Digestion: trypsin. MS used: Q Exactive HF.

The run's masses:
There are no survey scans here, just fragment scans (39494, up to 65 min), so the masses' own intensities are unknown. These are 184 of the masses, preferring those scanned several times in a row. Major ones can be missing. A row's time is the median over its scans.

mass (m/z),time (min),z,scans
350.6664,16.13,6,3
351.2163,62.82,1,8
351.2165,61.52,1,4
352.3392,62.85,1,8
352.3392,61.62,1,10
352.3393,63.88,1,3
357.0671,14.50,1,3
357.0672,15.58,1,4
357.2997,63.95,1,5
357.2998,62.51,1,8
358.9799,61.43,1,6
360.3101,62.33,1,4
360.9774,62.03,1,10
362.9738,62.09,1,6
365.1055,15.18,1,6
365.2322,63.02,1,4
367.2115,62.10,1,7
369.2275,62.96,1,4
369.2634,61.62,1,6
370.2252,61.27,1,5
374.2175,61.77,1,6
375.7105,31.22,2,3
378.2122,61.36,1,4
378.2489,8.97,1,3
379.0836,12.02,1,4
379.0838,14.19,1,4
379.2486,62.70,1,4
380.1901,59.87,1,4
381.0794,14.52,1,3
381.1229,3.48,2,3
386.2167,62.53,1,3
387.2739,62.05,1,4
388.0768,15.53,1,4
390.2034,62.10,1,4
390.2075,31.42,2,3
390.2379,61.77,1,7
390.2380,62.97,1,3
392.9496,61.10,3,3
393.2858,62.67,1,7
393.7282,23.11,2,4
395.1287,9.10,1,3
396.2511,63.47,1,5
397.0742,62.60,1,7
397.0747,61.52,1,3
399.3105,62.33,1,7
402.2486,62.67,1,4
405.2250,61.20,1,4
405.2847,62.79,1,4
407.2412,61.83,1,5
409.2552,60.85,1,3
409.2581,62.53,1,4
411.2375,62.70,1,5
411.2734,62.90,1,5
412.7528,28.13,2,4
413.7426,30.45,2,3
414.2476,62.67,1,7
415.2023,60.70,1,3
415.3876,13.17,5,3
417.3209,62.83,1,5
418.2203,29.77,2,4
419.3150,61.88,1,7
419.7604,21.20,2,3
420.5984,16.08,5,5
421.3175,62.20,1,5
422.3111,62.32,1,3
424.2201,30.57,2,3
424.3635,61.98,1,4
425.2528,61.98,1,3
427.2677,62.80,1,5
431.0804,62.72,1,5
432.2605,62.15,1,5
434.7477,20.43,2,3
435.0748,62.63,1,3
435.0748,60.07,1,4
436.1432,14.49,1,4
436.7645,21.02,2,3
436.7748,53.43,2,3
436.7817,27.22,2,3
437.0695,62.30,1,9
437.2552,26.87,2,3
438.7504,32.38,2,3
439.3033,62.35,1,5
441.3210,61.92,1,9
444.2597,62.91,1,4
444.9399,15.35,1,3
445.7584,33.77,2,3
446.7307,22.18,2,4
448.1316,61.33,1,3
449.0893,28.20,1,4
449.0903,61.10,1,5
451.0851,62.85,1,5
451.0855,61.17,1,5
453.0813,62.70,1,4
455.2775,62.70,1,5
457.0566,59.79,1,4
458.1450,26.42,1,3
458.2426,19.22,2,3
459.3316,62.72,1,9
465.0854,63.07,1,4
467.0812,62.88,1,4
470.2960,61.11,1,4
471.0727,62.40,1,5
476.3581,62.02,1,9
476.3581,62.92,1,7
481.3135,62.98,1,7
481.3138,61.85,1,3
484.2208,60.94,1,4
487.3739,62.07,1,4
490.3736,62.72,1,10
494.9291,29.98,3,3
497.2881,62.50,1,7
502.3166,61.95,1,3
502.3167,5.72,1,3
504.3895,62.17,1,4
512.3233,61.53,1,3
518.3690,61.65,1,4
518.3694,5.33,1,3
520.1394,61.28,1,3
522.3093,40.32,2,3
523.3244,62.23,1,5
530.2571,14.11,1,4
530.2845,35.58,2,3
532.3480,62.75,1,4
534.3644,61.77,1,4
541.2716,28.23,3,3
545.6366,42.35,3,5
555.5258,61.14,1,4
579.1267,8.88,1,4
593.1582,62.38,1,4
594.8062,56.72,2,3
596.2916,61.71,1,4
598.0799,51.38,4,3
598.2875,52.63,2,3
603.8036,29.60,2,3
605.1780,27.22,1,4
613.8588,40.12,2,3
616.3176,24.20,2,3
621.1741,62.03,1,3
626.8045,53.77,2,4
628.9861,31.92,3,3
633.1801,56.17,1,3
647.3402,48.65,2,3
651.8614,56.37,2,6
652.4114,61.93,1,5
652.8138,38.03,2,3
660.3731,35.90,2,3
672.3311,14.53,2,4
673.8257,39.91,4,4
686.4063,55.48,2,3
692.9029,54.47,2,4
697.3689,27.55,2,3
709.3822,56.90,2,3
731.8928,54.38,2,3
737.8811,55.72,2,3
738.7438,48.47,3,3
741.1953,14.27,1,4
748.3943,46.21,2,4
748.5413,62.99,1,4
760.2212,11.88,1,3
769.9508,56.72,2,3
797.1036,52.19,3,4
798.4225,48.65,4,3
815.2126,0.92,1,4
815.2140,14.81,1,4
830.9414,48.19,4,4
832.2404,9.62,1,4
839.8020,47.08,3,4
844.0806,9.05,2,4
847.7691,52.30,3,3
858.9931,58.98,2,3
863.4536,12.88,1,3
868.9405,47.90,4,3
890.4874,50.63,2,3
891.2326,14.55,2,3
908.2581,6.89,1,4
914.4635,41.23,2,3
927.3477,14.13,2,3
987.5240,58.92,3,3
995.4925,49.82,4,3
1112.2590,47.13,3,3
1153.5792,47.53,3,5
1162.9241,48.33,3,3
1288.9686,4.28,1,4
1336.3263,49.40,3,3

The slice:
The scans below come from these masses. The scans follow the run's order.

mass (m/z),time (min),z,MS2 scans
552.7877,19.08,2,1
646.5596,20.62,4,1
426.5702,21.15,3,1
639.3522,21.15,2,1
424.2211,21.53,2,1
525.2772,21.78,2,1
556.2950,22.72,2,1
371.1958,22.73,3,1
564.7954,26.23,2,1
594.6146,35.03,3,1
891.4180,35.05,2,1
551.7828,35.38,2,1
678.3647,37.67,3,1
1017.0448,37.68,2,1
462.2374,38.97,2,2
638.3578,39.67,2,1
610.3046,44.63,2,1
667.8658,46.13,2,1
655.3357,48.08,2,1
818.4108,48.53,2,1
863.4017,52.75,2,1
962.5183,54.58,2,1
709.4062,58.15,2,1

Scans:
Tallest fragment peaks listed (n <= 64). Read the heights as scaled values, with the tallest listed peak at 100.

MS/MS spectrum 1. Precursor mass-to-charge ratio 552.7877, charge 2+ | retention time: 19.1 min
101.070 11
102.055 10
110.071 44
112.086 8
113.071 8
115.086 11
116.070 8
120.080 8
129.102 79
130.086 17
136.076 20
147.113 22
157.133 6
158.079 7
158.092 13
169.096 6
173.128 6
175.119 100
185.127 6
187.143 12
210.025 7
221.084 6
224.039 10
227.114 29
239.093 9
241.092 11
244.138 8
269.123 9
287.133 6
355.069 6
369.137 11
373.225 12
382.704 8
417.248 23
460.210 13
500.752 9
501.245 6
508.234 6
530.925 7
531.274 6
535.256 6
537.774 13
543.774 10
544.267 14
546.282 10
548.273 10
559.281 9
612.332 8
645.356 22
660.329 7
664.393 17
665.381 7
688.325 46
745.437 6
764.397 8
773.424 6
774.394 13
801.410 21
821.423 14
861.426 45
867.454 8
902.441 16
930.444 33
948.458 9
Top candidate: SRSEVELER (0.99)
Ion assignments:
  102.055 imm. E
  112.086 imm. R-17
  158.092 y1-17
  175.119 y1
  227.114 b2-17
  244.138 b2
  287.133 y2-17
  417.248 y3
  460.210 b4
  500.752 y8-17^2
  543.774 precursor-18^2
  544.267 precursor-17^2
  546.282 y4
  559.281 b5
  645.356 y5
  660.329 a6
  688.325 b6
  774.394 y6
  801.410 b7
  861.426 y7
  930.444 b8

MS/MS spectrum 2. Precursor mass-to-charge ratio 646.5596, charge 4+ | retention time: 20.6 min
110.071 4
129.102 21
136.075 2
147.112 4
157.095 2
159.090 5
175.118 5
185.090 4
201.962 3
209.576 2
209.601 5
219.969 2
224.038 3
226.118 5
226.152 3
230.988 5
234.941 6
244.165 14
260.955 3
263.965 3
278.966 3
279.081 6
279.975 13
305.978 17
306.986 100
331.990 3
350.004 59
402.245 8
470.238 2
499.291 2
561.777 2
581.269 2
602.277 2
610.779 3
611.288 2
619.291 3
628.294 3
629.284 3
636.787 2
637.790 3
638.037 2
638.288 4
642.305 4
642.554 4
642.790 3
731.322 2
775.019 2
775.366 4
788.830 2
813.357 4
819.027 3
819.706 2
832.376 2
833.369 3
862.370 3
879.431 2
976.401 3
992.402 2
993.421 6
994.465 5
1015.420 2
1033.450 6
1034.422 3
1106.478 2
Top candidate: KDVRPPAGWDDANKGNSSDNGGTPK (0.90)
Ion assignments:
  129.102 y1-18
  147.112 y1
  159.090 imm. W
  226.118 b2-18
  226.152 y2-18
  244.165 y2
  499.291 b4
  561.777 b10^2
  581.269 y12^2
  610.779 b11-17^2
  619.291 b11^2
  629.284 y13-18^2
  638.288 y13^2
  642.305 precursor-17^4
  642.554 precursor-17^4 isotope
  731.322 y15^2
  775.366 y8
  788.830 y16^2
  819.027 y24^3
  862.370 y9
  976.401 y10
  1015.420 y11-18
  1033.450 y11
  1034.422 y21-17^2

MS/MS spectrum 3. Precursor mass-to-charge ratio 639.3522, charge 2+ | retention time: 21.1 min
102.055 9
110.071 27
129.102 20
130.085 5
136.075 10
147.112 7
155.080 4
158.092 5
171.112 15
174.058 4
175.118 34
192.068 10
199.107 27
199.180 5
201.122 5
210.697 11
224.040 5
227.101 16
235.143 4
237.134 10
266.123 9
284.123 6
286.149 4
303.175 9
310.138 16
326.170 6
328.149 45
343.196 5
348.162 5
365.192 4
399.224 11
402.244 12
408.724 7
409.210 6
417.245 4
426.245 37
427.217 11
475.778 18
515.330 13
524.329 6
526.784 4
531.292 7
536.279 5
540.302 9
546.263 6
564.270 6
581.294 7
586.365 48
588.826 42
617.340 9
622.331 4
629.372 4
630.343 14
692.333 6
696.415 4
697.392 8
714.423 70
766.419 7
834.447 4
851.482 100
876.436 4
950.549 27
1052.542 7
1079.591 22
Top candidate: TPEVHQALVQR (0.99)
Ion assignments:
  102.055 imm. E
  110.071 imm. H
  158.092 y1-17
  171.112 a2
  175.118 y1
  199.107 b2
  227.101 internal-PE
  237.134 internal-VH
  266.123 internal-HQ
  286.149 y2-17
  303.175 y2
  310.138 b3-18
  326.170 internal-PEV
  328.149 b3
  365.192 internal-VHQ
  399.224 a4
  402.244 y3
  409.210 b4-18
  426.245 y7^2
  427.217 b4
  475.778 y8^2
  515.330 y4
  531.292 y9-18^2
  536.279 a5
  540.302 y9^2
  546.263 b5-18
  564.270 b5
  586.365 y5
  588.826 y10^2
  630.343 precursor-18^2
  692.333 b6
  697.392 y6-17
  714.423 y6
  834.447 y7-17
  851.482 y7
  950.549 y8
  1079.591 y9

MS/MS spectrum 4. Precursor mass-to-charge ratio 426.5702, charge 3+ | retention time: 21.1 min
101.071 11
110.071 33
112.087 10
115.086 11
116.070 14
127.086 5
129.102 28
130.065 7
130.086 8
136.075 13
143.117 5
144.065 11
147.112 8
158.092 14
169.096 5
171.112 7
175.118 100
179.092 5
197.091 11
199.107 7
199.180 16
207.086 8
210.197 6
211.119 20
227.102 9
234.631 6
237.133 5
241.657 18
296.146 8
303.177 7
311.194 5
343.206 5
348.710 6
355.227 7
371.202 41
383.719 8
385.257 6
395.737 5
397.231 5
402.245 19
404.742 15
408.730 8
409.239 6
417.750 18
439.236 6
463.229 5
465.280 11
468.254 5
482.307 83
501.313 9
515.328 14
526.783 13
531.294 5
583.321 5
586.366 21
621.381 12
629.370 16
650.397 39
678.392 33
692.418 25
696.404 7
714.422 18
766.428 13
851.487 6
Same neutral mass as scan 3, in a different charge state and at about the same time. Recurring here: that scan's b2, y1, y2, y3, y4, y5, y6 and y7.
Top candidate: TPEVHQALVQR (0.99)
Ion assignments:
  101.071 imm. Q
  110.071 imm. H
  112.087 imm. R-17
  158.092 y1-17
  171.112 a2
  175.118 y1
  199.107 b2
  303.177 y2
  402.245 y3
  463.229 internal-PEVH
  515.328 y4
  531.294 y9-18^2
  586.366 y5
  714.422 y6
  851.487 y7

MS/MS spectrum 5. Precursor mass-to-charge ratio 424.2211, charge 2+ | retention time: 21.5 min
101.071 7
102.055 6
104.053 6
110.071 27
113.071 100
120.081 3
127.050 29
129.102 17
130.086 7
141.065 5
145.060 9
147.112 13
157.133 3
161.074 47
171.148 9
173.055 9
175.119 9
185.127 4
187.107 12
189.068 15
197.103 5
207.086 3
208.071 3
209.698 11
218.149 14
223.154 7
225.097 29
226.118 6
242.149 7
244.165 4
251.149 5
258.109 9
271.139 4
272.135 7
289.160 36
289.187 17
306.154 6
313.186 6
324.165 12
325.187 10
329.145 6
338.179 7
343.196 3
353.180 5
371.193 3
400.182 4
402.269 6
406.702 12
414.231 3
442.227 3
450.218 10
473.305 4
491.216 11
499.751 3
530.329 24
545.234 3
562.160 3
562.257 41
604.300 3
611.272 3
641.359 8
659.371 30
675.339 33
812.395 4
Top candidate: GMEGAIAAK (0.99)
Ion assignments:
  102.055 imm. E
  104.053 imm. M
  129.102 y1-18
  130.086 y1-17
  147.112 y1
  161.074 a2
  189.068 b2
  218.149 y2
  242.149 internal-GAI
  258.109 internal-EGA
  289.187 y3
  313.186 internal-GAIA
  402.269 y4
  473.305 y5
  530.329 y6
  641.359 y7-18
  659.371 y7
Likely co-fragmented peptide: GDVVSHIASDNR, 3+, precursor 423.88. Ions: b2 173.055, y1 175.119, y2 289.160, b4 371.193, y4 491.216, y5 562.257, y6 675.339, y7 812.395

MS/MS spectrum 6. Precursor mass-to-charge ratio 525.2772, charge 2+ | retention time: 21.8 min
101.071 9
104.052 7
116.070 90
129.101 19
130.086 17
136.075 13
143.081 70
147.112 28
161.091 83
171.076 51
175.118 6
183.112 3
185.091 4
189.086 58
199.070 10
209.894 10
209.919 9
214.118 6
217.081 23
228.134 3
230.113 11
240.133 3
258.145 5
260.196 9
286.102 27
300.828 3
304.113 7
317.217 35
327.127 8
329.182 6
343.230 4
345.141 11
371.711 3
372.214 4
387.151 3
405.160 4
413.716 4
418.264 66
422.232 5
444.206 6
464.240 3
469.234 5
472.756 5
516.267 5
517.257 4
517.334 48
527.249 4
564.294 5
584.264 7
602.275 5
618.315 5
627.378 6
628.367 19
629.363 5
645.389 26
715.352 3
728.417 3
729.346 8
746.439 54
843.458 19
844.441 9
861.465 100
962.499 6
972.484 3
Top candidate: STDTQVTGLK (0.99)
Ion assignments:
  101.071 imm. Q
  129.101 y1-18
  130.086 y1-17
  147.112 y1
  161.091 a2
  171.076 b2-18
  189.086 b2
  199.070 internal-TD-18
  217.081 internal-TD
  228.134 internal-QV
  230.113 internal-TQ
  240.133 internal-VTG-18
  258.145 internal-VTG
  260.196 y2
  286.102 b3-18
  304.113 b3
  317.217 y3
  327.127 internal-DTQ-18
  329.182 internal-TQV
  345.141 internal-DTQ
  387.151 b4-18
  405.160 b4
  418.264 y4
  422.232 y8-18^2
  444.206 internal-DTQV
  472.756 y9-18^2
  516.267 precursor-18^2
  517.334 y5
  627.378 y6-18
  628.367 y6-17
  645.389 y6
  746.439 y7
  843.458 y8-18
  844.441 y8-17
  861.465 y8

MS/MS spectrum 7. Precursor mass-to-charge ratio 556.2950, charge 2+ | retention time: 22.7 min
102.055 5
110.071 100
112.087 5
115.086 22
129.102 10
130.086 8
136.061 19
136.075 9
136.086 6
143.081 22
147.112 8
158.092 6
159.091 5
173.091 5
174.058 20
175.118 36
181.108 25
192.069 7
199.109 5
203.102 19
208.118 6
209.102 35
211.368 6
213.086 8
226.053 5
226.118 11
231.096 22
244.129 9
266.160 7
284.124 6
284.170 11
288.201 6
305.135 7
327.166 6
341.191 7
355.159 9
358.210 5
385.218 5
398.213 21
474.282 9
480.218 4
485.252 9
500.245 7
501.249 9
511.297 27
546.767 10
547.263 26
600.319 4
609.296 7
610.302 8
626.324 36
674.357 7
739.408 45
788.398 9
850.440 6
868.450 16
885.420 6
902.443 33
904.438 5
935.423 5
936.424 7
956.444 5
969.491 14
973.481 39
Top candidate: AATELDIGGHK (0.90)
Ion assignments:
  102.055 imm. E
  110.071 imm. H
  115.086 a2
  129.102 y1-18
  130.086 y1-17
  143.081 b2
  147.112 y1
  173.091 internal-AT
  203.102 internal-TE-28
  213.086 internal-TE-18
  226.118 b3-18
  231.096 internal-TE
  244.129 b3
  266.160 y2-18
  284.170 y2
  341.191 y3
  355.159 b4-18
  398.213 y4
  485.252 y9^2
  511.297 y5
  609.296 y6-17
  626.324 y6
  739.408 y7
  850.440 y8-18
  868.450 y8
  969.491 y9

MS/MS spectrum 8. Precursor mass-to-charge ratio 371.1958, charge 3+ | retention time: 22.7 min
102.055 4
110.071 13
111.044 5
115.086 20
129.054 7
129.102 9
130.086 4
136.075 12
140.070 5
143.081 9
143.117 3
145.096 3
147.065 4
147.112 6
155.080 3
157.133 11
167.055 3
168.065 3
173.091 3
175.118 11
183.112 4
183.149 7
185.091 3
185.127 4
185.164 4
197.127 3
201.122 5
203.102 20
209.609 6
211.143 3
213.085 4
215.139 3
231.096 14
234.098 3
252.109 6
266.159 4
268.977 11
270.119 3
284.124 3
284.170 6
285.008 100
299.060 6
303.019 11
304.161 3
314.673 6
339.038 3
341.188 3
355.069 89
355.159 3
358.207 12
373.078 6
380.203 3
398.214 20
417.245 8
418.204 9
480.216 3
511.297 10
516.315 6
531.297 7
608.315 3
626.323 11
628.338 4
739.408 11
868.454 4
The same neutral mass as scan 7, in a different charge state and at about the same time. Shared peaks include that scan's y1, y2, y3, y4, y5, y6, y7 and y8.
Top candidate: AATELDIGGHK (0.99)
Ion assignments:
  102.055 imm. E
  110.071 imm. H
  115.086 a2
  129.102 y1-18
  130.086 y1-17
  143.081 b2
  147.112 y1
  252.109 internal-GGH
  266.159 y2-18
  284.170 y2
  341.188 y3
  355.159 b4-18
  380.203 y4-18
  398.214 y4
  511.297 y5
  608.315 y6-18
  626.323 y6
  739.408 y7
  868.454 y8

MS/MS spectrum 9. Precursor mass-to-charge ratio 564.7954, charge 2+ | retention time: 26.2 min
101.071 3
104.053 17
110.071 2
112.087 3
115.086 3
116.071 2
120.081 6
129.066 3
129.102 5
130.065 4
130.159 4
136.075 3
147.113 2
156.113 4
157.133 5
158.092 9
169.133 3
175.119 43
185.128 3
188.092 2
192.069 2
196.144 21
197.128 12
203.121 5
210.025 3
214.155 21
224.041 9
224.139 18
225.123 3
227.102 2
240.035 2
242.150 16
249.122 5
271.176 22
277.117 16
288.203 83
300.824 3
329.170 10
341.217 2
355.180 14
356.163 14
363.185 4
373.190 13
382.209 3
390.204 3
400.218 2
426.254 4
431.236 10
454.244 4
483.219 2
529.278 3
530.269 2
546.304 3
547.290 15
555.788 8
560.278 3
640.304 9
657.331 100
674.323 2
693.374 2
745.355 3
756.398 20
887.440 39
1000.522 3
Top candidate: QLMVPEQQR (0.99)
Ion assignments:
  101.071 a1
  104.053 imm. M
  112.087 imm. R-17
  158.092 y1-17
  169.133 internal-VP-28
  175.119 y1
  197.128 internal-VP
  214.155 a2
  224.139 b2-18
  225.123 b2-17
  227.102 internal-PE
  242.150 b2
  329.170 y5^2
  355.180 b3-18
  356.163 b3-17
  373.190 b3
  431.236 y3
  454.244 b4-18
  483.219 internal-PEQQ
  555.788 precursor-18^2
  560.278 y4
  640.304 y5-17
  657.331 y5
  756.398 y6
  887.440 y7
  1000.522 y8

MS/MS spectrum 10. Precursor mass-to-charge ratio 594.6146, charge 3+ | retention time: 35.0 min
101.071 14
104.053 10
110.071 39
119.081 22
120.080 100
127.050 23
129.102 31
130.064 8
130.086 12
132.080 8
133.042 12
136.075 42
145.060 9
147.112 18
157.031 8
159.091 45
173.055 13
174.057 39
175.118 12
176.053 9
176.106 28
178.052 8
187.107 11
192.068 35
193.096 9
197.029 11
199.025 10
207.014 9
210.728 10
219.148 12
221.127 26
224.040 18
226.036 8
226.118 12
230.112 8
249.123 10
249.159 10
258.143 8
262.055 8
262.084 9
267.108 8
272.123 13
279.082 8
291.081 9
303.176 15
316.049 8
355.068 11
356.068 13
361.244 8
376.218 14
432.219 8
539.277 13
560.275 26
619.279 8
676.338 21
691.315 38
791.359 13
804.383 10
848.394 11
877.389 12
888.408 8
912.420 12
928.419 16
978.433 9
Top candidate: KFAEEAQTWMQEQR (0.99)
Ion assignments:
  101.071 imm. Q
  104.053 imm. M
  120.080 imm. F
  159.091 imm. W
  175.118 y1
  230.112 b4-17^2
  303.176 y2
  432.219 y3
  560.275 y4
  691.315 y5
  804.383 b7
  877.389 y6
  888.408 b8-17
  978.433 y7

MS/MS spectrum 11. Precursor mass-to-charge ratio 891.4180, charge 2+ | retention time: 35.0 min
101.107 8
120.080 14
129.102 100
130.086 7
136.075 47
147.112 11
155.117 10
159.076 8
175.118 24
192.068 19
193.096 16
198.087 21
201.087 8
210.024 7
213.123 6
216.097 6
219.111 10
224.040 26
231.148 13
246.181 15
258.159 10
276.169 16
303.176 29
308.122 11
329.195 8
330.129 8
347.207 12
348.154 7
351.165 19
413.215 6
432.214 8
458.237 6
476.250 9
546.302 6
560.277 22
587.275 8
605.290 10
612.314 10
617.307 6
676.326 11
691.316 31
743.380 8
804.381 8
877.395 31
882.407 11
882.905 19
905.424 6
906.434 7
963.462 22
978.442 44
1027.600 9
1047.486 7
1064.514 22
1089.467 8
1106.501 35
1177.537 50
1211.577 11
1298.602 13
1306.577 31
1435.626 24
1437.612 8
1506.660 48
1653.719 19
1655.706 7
Same neutral mass as scan 10, at another charge and at about the same time. Recurring here: scan 10's b7, y1, y2, y3, y4, y5, y6 and y7.
Top candidate: KFAEEAQTWMQEQR (0.99)
Ion assignments:
  101.107 a1
  120.080 imm. F
  175.118 y1
  201.087 internal-AE
  219.111 internal-FA
  258.159 b2-18
  276.169 b2
  303.176 y2
  329.195 b3-18
  330.129 internal-AEE
  347.207 b3
  348.154 internal-FAE
  432.214 y3
  458.237 b4-18
  476.250 b4
  560.277 y4
  587.275 b5-18
  605.290 b5
  676.326 b6
  691.316 y5
  804.381 b7
  877.395 y6
  882.407 precursor-18^2
  882.905 precursor-17^2
  905.424 b8
  906.434 b8 isotope
  978.442 y7
  1089.467 y8-17
  1106.501 y8
  1177.537 y9
  1306.577 y10
  1435.626 y11
  1506.660 y12
  1653.719 y13

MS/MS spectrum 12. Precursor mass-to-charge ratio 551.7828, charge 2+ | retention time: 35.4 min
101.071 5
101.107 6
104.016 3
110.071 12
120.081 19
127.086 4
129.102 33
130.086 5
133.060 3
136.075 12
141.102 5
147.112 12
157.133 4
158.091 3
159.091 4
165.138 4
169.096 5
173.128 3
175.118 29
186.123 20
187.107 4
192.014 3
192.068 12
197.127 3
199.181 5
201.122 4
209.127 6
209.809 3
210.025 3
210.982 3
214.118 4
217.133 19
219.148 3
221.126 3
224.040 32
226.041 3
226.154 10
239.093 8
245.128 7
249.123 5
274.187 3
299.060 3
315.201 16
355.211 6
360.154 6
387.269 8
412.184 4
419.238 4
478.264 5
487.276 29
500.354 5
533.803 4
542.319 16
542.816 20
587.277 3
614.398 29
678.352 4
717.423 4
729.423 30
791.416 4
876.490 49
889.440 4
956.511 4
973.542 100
Top candidate: NVTFYYPAK (0.60); alternatively other (0.40)
Ion assignments:
  101.107 imm. K
  120.081 imm. F
  129.102 y1-18
  130.086 y1-17
  136.075 imm. Y
  147.112 y1
  186.123 a2
  201.122 y2-17
  214.118 b2
  315.201 y3
  478.264 y4
  889.440 y7
Likely co-fragmented peptide: KPFDNLLVR, 2+, precursor 551.32. Ions: y1 175.118, b2 226.154, y2 274.187, y3 387.269, y4 500.354, y5 614.398, y6 729.423, y7 876.490, y8 973.542

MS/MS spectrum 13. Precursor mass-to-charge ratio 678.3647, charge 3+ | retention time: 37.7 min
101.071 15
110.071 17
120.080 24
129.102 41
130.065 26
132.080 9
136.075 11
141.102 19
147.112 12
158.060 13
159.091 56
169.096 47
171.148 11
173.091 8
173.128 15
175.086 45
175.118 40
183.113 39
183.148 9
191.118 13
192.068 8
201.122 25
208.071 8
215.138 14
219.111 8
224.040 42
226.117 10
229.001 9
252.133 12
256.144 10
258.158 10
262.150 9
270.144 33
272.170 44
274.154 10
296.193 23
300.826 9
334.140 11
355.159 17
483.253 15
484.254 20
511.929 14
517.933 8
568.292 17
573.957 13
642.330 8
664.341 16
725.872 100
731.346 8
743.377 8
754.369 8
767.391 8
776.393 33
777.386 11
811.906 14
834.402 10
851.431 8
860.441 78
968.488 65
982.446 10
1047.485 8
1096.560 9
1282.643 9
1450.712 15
Top candidate: VTLPATPAGEKPQGPLWDR (0.99)
Ion assignments:
  101.071 imm. Q
  141.102 internal-PA-28
  159.091 imm. W
  169.096 internal-PA
  173.091 internal-AT
  173.128 a2
  175.118 y1
  183.113 b2-18
  201.122 b2
  215.138 internal-TL
  226.117 internal-PQ
  252.133 internal-PAT-18
  270.144 internal-PAT
  296.193 b3-18
  355.159 internal-PAGE
  483.253 internal-EKPQ
  573.957 y16^3
  725.872 y13^2
  743.377 y6
  767.391 y14-18^2
  776.393 y14^2
  811.906 y15^2
  851.431 y16-18^2
  860.441 y16^2
  968.488 y8
  1282.643 y11

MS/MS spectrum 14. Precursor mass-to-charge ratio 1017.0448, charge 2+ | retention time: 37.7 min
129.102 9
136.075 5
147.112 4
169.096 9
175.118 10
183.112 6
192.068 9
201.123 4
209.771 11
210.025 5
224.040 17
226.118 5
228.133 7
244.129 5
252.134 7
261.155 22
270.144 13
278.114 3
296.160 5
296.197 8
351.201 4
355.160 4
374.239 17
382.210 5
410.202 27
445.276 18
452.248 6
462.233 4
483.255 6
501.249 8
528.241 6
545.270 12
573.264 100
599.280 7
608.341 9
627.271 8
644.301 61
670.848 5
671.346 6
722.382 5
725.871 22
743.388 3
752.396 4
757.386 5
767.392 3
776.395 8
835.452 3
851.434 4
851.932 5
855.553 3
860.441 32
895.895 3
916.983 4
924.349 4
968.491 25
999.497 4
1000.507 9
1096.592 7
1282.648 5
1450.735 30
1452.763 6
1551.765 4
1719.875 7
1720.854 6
The same neutral mass as scan 13, at another charge and at about the same time. The peaks in common include scan 13's b2, y1, y6, y8, y11, y13^2, y14^2 and y16^2.
Top candidate: VTLPATPAGEKPQGPLWDR (0.99)
Ion assignments:
  175.118 y1
  183.112 b2-18
  201.123 b2
  226.118 internal-PAG
  252.134 internal-PAT-18
  270.144 internal-PAT
  296.197 b3-18
  355.160 internal-PAGE
  483.255 internal-EKPQ
  725.871 y13^2
  743.388 y6
  767.392 y14-18^2
  776.395 y14^2
  851.434 y16-18^2
  851.932 y16-17^2
  860.441 y16^2
  916.983 y17^2
  968.491 y8
  1096.592 y9
  1282.648 y11
  1450.735 y13
  1551.765 y14
  1719.875 y16

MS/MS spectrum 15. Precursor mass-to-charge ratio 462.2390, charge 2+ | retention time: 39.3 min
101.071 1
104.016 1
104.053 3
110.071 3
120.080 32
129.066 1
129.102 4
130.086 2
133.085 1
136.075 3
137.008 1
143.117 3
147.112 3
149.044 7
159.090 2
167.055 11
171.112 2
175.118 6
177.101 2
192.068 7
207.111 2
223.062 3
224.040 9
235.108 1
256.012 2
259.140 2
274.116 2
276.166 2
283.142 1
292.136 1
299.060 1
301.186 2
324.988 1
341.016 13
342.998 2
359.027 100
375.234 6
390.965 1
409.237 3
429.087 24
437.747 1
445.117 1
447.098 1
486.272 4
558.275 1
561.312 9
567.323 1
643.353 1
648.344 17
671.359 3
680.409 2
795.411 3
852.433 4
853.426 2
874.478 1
Top candidate: AGFSWVTR (0.99)
Ion assignments:
  101.071 a2
  120.080 imm. F
  129.066 b2
  159.090 imm. W
  175.118 y1
  259.140 y2-17
  276.166 y2
  375.234 y3
  561.312 y4
  648.344 y5
  795.411 y6
  852.433 y7

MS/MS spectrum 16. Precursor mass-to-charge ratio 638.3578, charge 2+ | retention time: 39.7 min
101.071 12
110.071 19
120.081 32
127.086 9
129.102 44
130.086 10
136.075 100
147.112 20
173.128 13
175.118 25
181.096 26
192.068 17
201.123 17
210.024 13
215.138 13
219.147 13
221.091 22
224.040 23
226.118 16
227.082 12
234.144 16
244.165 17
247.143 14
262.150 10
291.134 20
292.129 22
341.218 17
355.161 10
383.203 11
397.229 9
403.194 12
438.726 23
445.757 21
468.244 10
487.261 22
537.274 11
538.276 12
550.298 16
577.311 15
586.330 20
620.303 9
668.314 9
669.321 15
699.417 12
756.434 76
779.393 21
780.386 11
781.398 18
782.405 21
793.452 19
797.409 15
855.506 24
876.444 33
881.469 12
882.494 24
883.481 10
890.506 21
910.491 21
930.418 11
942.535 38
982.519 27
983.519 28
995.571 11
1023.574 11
Top candidate: YGLSVGLVSPQR (0.99)
Ion assignments:
  101.071 imm. Q
  136.075 imm. Y
  175.118 y1
  221.091 b2
  383.203 y3-17
  403.194 b4-18
  487.261 y4
  586.330 y5
  699.417 y6
  756.434 y7
  855.506 y8
  942.535 y9

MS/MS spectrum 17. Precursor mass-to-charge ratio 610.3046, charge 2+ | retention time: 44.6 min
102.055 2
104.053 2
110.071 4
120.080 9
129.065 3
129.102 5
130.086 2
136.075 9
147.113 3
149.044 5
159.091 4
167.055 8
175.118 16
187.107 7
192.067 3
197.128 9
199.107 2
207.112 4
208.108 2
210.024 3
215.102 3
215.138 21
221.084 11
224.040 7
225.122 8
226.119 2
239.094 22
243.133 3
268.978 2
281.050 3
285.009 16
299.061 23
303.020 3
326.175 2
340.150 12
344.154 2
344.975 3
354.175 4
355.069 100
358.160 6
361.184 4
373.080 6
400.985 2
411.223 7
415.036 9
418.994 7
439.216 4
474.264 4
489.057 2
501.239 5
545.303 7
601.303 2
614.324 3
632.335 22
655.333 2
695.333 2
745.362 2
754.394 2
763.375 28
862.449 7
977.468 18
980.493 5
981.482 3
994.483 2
Top candidate: EIDVMSAIADR (0.99)
Ion assignments:
  102.055 a1
  104.053 imm. M
  175.118 y1
  215.138 a2
  225.122 b2-18
  243.133 b2
  340.150 b3-18
  344.154 y3-17
  358.160 b3
  361.184 y3
  439.216 b4-18
  474.264 y4
  545.303 y5
  614.324 y6-18
  632.335 y6
  745.362 y7-18
  763.375 y7
  862.449 y8
  977.468 y9

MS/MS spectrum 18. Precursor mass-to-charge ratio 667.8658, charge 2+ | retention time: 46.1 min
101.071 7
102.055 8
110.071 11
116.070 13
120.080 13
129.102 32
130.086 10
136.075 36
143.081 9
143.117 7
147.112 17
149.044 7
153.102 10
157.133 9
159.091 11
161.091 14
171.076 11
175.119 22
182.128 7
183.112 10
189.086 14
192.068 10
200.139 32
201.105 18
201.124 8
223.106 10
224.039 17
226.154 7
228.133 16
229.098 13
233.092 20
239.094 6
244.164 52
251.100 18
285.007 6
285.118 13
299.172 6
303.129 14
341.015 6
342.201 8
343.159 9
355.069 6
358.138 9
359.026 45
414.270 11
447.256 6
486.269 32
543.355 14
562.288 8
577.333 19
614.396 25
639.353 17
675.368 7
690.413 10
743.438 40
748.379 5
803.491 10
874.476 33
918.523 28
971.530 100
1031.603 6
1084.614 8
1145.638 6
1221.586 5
Top candidate: YSLPMEAGVVLR (0.90)
Ion assignments:
  102.055 imm. E
  136.075 imm. Y
  175.119 y1
  223.106 a2
  228.133 internal-AGV
  233.092 b2-18
  251.100 b2
  486.269 y9^2
  543.355 y5
  614.396 y6
  743.438 y7
  874.476 y8
  971.530 y9
  1084.614 y10

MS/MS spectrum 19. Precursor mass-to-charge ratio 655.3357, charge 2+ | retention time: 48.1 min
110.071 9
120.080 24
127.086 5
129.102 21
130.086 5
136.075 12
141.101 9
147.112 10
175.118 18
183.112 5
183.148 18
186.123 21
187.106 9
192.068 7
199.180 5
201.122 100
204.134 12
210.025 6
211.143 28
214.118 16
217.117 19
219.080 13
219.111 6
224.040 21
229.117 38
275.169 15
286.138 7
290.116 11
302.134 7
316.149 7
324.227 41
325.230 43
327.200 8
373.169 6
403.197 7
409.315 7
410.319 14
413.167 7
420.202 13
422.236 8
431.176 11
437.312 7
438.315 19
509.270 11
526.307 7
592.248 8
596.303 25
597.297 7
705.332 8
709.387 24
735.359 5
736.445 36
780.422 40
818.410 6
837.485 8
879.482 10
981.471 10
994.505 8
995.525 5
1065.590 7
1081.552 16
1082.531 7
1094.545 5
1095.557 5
Top candidate: DLSDVALSSFAGK (0.99)
Ion assignments:
  120.080 imm. F
  129.102 y1-18
  130.086 y1-17
  147.112 y1
  186.123 y2-18
  187.106 y2-17
  201.122 a2
  204.134 y2
  219.111 internal-FA
  229.117 b2
  275.169 y3
  286.138 internal-DVA
  302.134 internal-SDV
  316.149 b3
  373.169 internal-SDVA
  413.167 b4-18
  422.236 y4
  431.176 b4
  509.270 y5
  596.303 y6
  709.387 y7
  780.422 y8
  879.482 y9
  994.505 y10
  1081.552 y11

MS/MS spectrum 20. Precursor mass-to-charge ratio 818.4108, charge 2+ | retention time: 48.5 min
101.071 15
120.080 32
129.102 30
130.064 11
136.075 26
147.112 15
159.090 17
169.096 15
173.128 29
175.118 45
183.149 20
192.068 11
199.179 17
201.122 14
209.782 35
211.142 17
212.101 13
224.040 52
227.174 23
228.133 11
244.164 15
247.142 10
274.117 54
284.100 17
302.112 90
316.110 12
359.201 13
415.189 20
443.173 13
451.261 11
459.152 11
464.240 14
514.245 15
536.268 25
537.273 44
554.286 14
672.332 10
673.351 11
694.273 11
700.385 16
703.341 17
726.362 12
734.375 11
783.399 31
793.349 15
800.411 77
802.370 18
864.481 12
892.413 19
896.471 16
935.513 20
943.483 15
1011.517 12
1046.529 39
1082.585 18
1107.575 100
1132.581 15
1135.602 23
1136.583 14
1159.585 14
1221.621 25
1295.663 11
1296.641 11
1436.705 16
Top candidate: DWLNPNLGYVTTSR (0.99)
Ion assignments:
  136.075 imm. Y
  159.090 imm. W
  175.118 y1
  274.117 a2
  284.100 b2-18
  302.112 b2
  415.189 b3
  464.240 y4
  554.286 y10^2
  726.362 y6
  783.399 y7
  892.413 b8-18
  896.471 y8
  1107.575 y10
  1221.621 y11

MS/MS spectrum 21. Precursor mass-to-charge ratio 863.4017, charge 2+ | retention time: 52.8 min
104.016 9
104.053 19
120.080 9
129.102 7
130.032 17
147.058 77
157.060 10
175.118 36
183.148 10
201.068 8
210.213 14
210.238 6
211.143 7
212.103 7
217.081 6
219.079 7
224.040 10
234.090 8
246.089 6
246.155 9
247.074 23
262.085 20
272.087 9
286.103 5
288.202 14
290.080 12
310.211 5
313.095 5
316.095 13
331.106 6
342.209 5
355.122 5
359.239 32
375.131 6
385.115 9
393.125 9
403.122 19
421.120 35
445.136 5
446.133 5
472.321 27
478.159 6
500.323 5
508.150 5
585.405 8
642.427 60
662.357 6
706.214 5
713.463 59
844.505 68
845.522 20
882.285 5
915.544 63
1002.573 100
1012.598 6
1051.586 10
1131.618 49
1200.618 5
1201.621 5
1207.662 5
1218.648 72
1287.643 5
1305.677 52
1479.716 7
Top candidate: MDC[+71.0371]SSESAMAGLLALR (0.90)
Ion assignments:
  104.053 imm. M
  175.118 y1
  217.081 internal-SE
  219.079 a2
  234.090 internal-C[+71.0371]S-28
  247.074 b2
  262.085 internal-C[+71.0371]S
  288.202 y2
  290.080 internal-DC[+71.0371]
  342.209 y3-17
  359.239 y3
  393.125 a3
  421.120 b3
  472.321 y4
  478.159 internal-C[+71.0371]SSE
  508.150 b4
  585.405 y5
  642.427 y6
  706.214 b6-18
  713.463 y7
  844.505 y8
  882.285 b8
  915.544 y9
  1002.573 y10
  1131.618 y11
  1201.621 y12-17
  1218.648 y12
  1305.677 y13
  1479.716 y14

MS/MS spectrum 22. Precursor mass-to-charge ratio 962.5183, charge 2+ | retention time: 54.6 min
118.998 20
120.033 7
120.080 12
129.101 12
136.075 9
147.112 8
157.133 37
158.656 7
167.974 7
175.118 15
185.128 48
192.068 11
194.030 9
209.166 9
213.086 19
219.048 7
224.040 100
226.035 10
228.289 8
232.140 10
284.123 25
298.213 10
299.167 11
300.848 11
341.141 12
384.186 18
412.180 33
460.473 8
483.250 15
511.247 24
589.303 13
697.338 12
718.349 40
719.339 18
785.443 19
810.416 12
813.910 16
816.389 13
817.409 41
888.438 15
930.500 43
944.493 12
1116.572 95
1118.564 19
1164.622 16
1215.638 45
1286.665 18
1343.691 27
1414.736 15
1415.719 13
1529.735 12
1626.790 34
Top candidate: ALLPDAGAVWLVEQQTGR (0.99)
Ion assignments:
  157.133 a2
  175.118 y1
  185.128 b2
  213.086 internal-PD
  232.140 y2
  284.123 internal-PDA
  298.213 b3
  341.141 internal-PDAG
  412.180 internal-PDAGA
  511.247 internal-PDAGAV
  589.303 y5
  718.349 y6
  813.910 y15^2
  817.409 y7
  930.500 y8
  1116.572 y9
  1215.638 y10
  1286.665 y11
  1343.691 y12
  1414.736 y13
  1529.735 y14
  1626.790 y15

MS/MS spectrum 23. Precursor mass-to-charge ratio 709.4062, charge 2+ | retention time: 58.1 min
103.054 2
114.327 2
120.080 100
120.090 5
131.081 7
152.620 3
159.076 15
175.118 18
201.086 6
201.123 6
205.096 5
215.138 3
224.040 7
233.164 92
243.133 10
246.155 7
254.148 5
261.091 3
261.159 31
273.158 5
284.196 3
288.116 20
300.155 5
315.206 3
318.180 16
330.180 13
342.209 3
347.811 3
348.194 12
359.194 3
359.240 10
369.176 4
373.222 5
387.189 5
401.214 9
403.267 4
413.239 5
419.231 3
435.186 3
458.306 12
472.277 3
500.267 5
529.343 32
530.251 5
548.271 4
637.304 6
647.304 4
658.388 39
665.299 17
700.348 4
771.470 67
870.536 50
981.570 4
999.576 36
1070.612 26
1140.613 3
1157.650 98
Top candidate: FLSAEVLEAVLAR (0.99)
Ion assignments:
  120.080 imm. F
  131.081 internal-SA-28
  159.076 internal-SA
  175.118 y1
  201.086 internal-AE
  201.123 internal-LS
  215.138 internal-LE-28
  233.164 a2
  243.133 internal-LE
  246.155 y2
  261.159 b2
  284.196 internal-AVL
  288.116 internal-SAE
  300.155 internal-AEV
  330.180 b3-18
  342.209 y3-17
  348.194 b3
  359.240 y3
  387.189 internal-SAEV
  401.214 b4-18
  413.239 internal-AEVL
  419.231 b4
  458.306 y4
  529.343 y5
  548.271 b5
  658.388 y6
  771.470 y7
  870.536 y8
  981.570 y9-18
  999.576 y9
  1070.612 y10
  1140.613 y11-17
  1157.650 y11

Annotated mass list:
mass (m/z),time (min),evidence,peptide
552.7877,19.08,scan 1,SRSEVELER
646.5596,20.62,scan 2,KDVRPPAGWDDANKGNSSDNGGTPK
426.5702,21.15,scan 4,TPEVHQALVQR
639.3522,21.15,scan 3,TPEVHQALVQR
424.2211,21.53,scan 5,GMEGAIAAK
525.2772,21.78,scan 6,STDTQVTGLK
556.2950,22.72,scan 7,AATELDIGGHK
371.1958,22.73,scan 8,AATELDIGGHK
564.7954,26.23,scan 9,QLMVPEQQR
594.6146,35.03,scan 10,KFAEEAQTWMQEQR
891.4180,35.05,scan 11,KFAEEAQTWMQEQR
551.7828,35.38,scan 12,NVTFYYPAK (uncertain)
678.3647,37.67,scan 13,VTLPATPAGEKPQGPLWDR
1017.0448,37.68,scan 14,VTLPATPAGEKPQGPLWDR
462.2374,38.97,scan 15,AGFSWVTR
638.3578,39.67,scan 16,YGLSVGLVSPQR
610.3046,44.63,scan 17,EIDVMSAIADR
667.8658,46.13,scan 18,YSLPMEAGVVLR
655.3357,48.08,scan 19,DLSDVALSSFAGK
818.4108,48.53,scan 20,DWLNPNLGYVTTSR
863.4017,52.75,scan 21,MDC[+71.0371]SSESAMAGLLALR
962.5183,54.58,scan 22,ALLPDAGAVWLVEQQTGR
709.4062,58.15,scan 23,FLSAEVLEAVLAR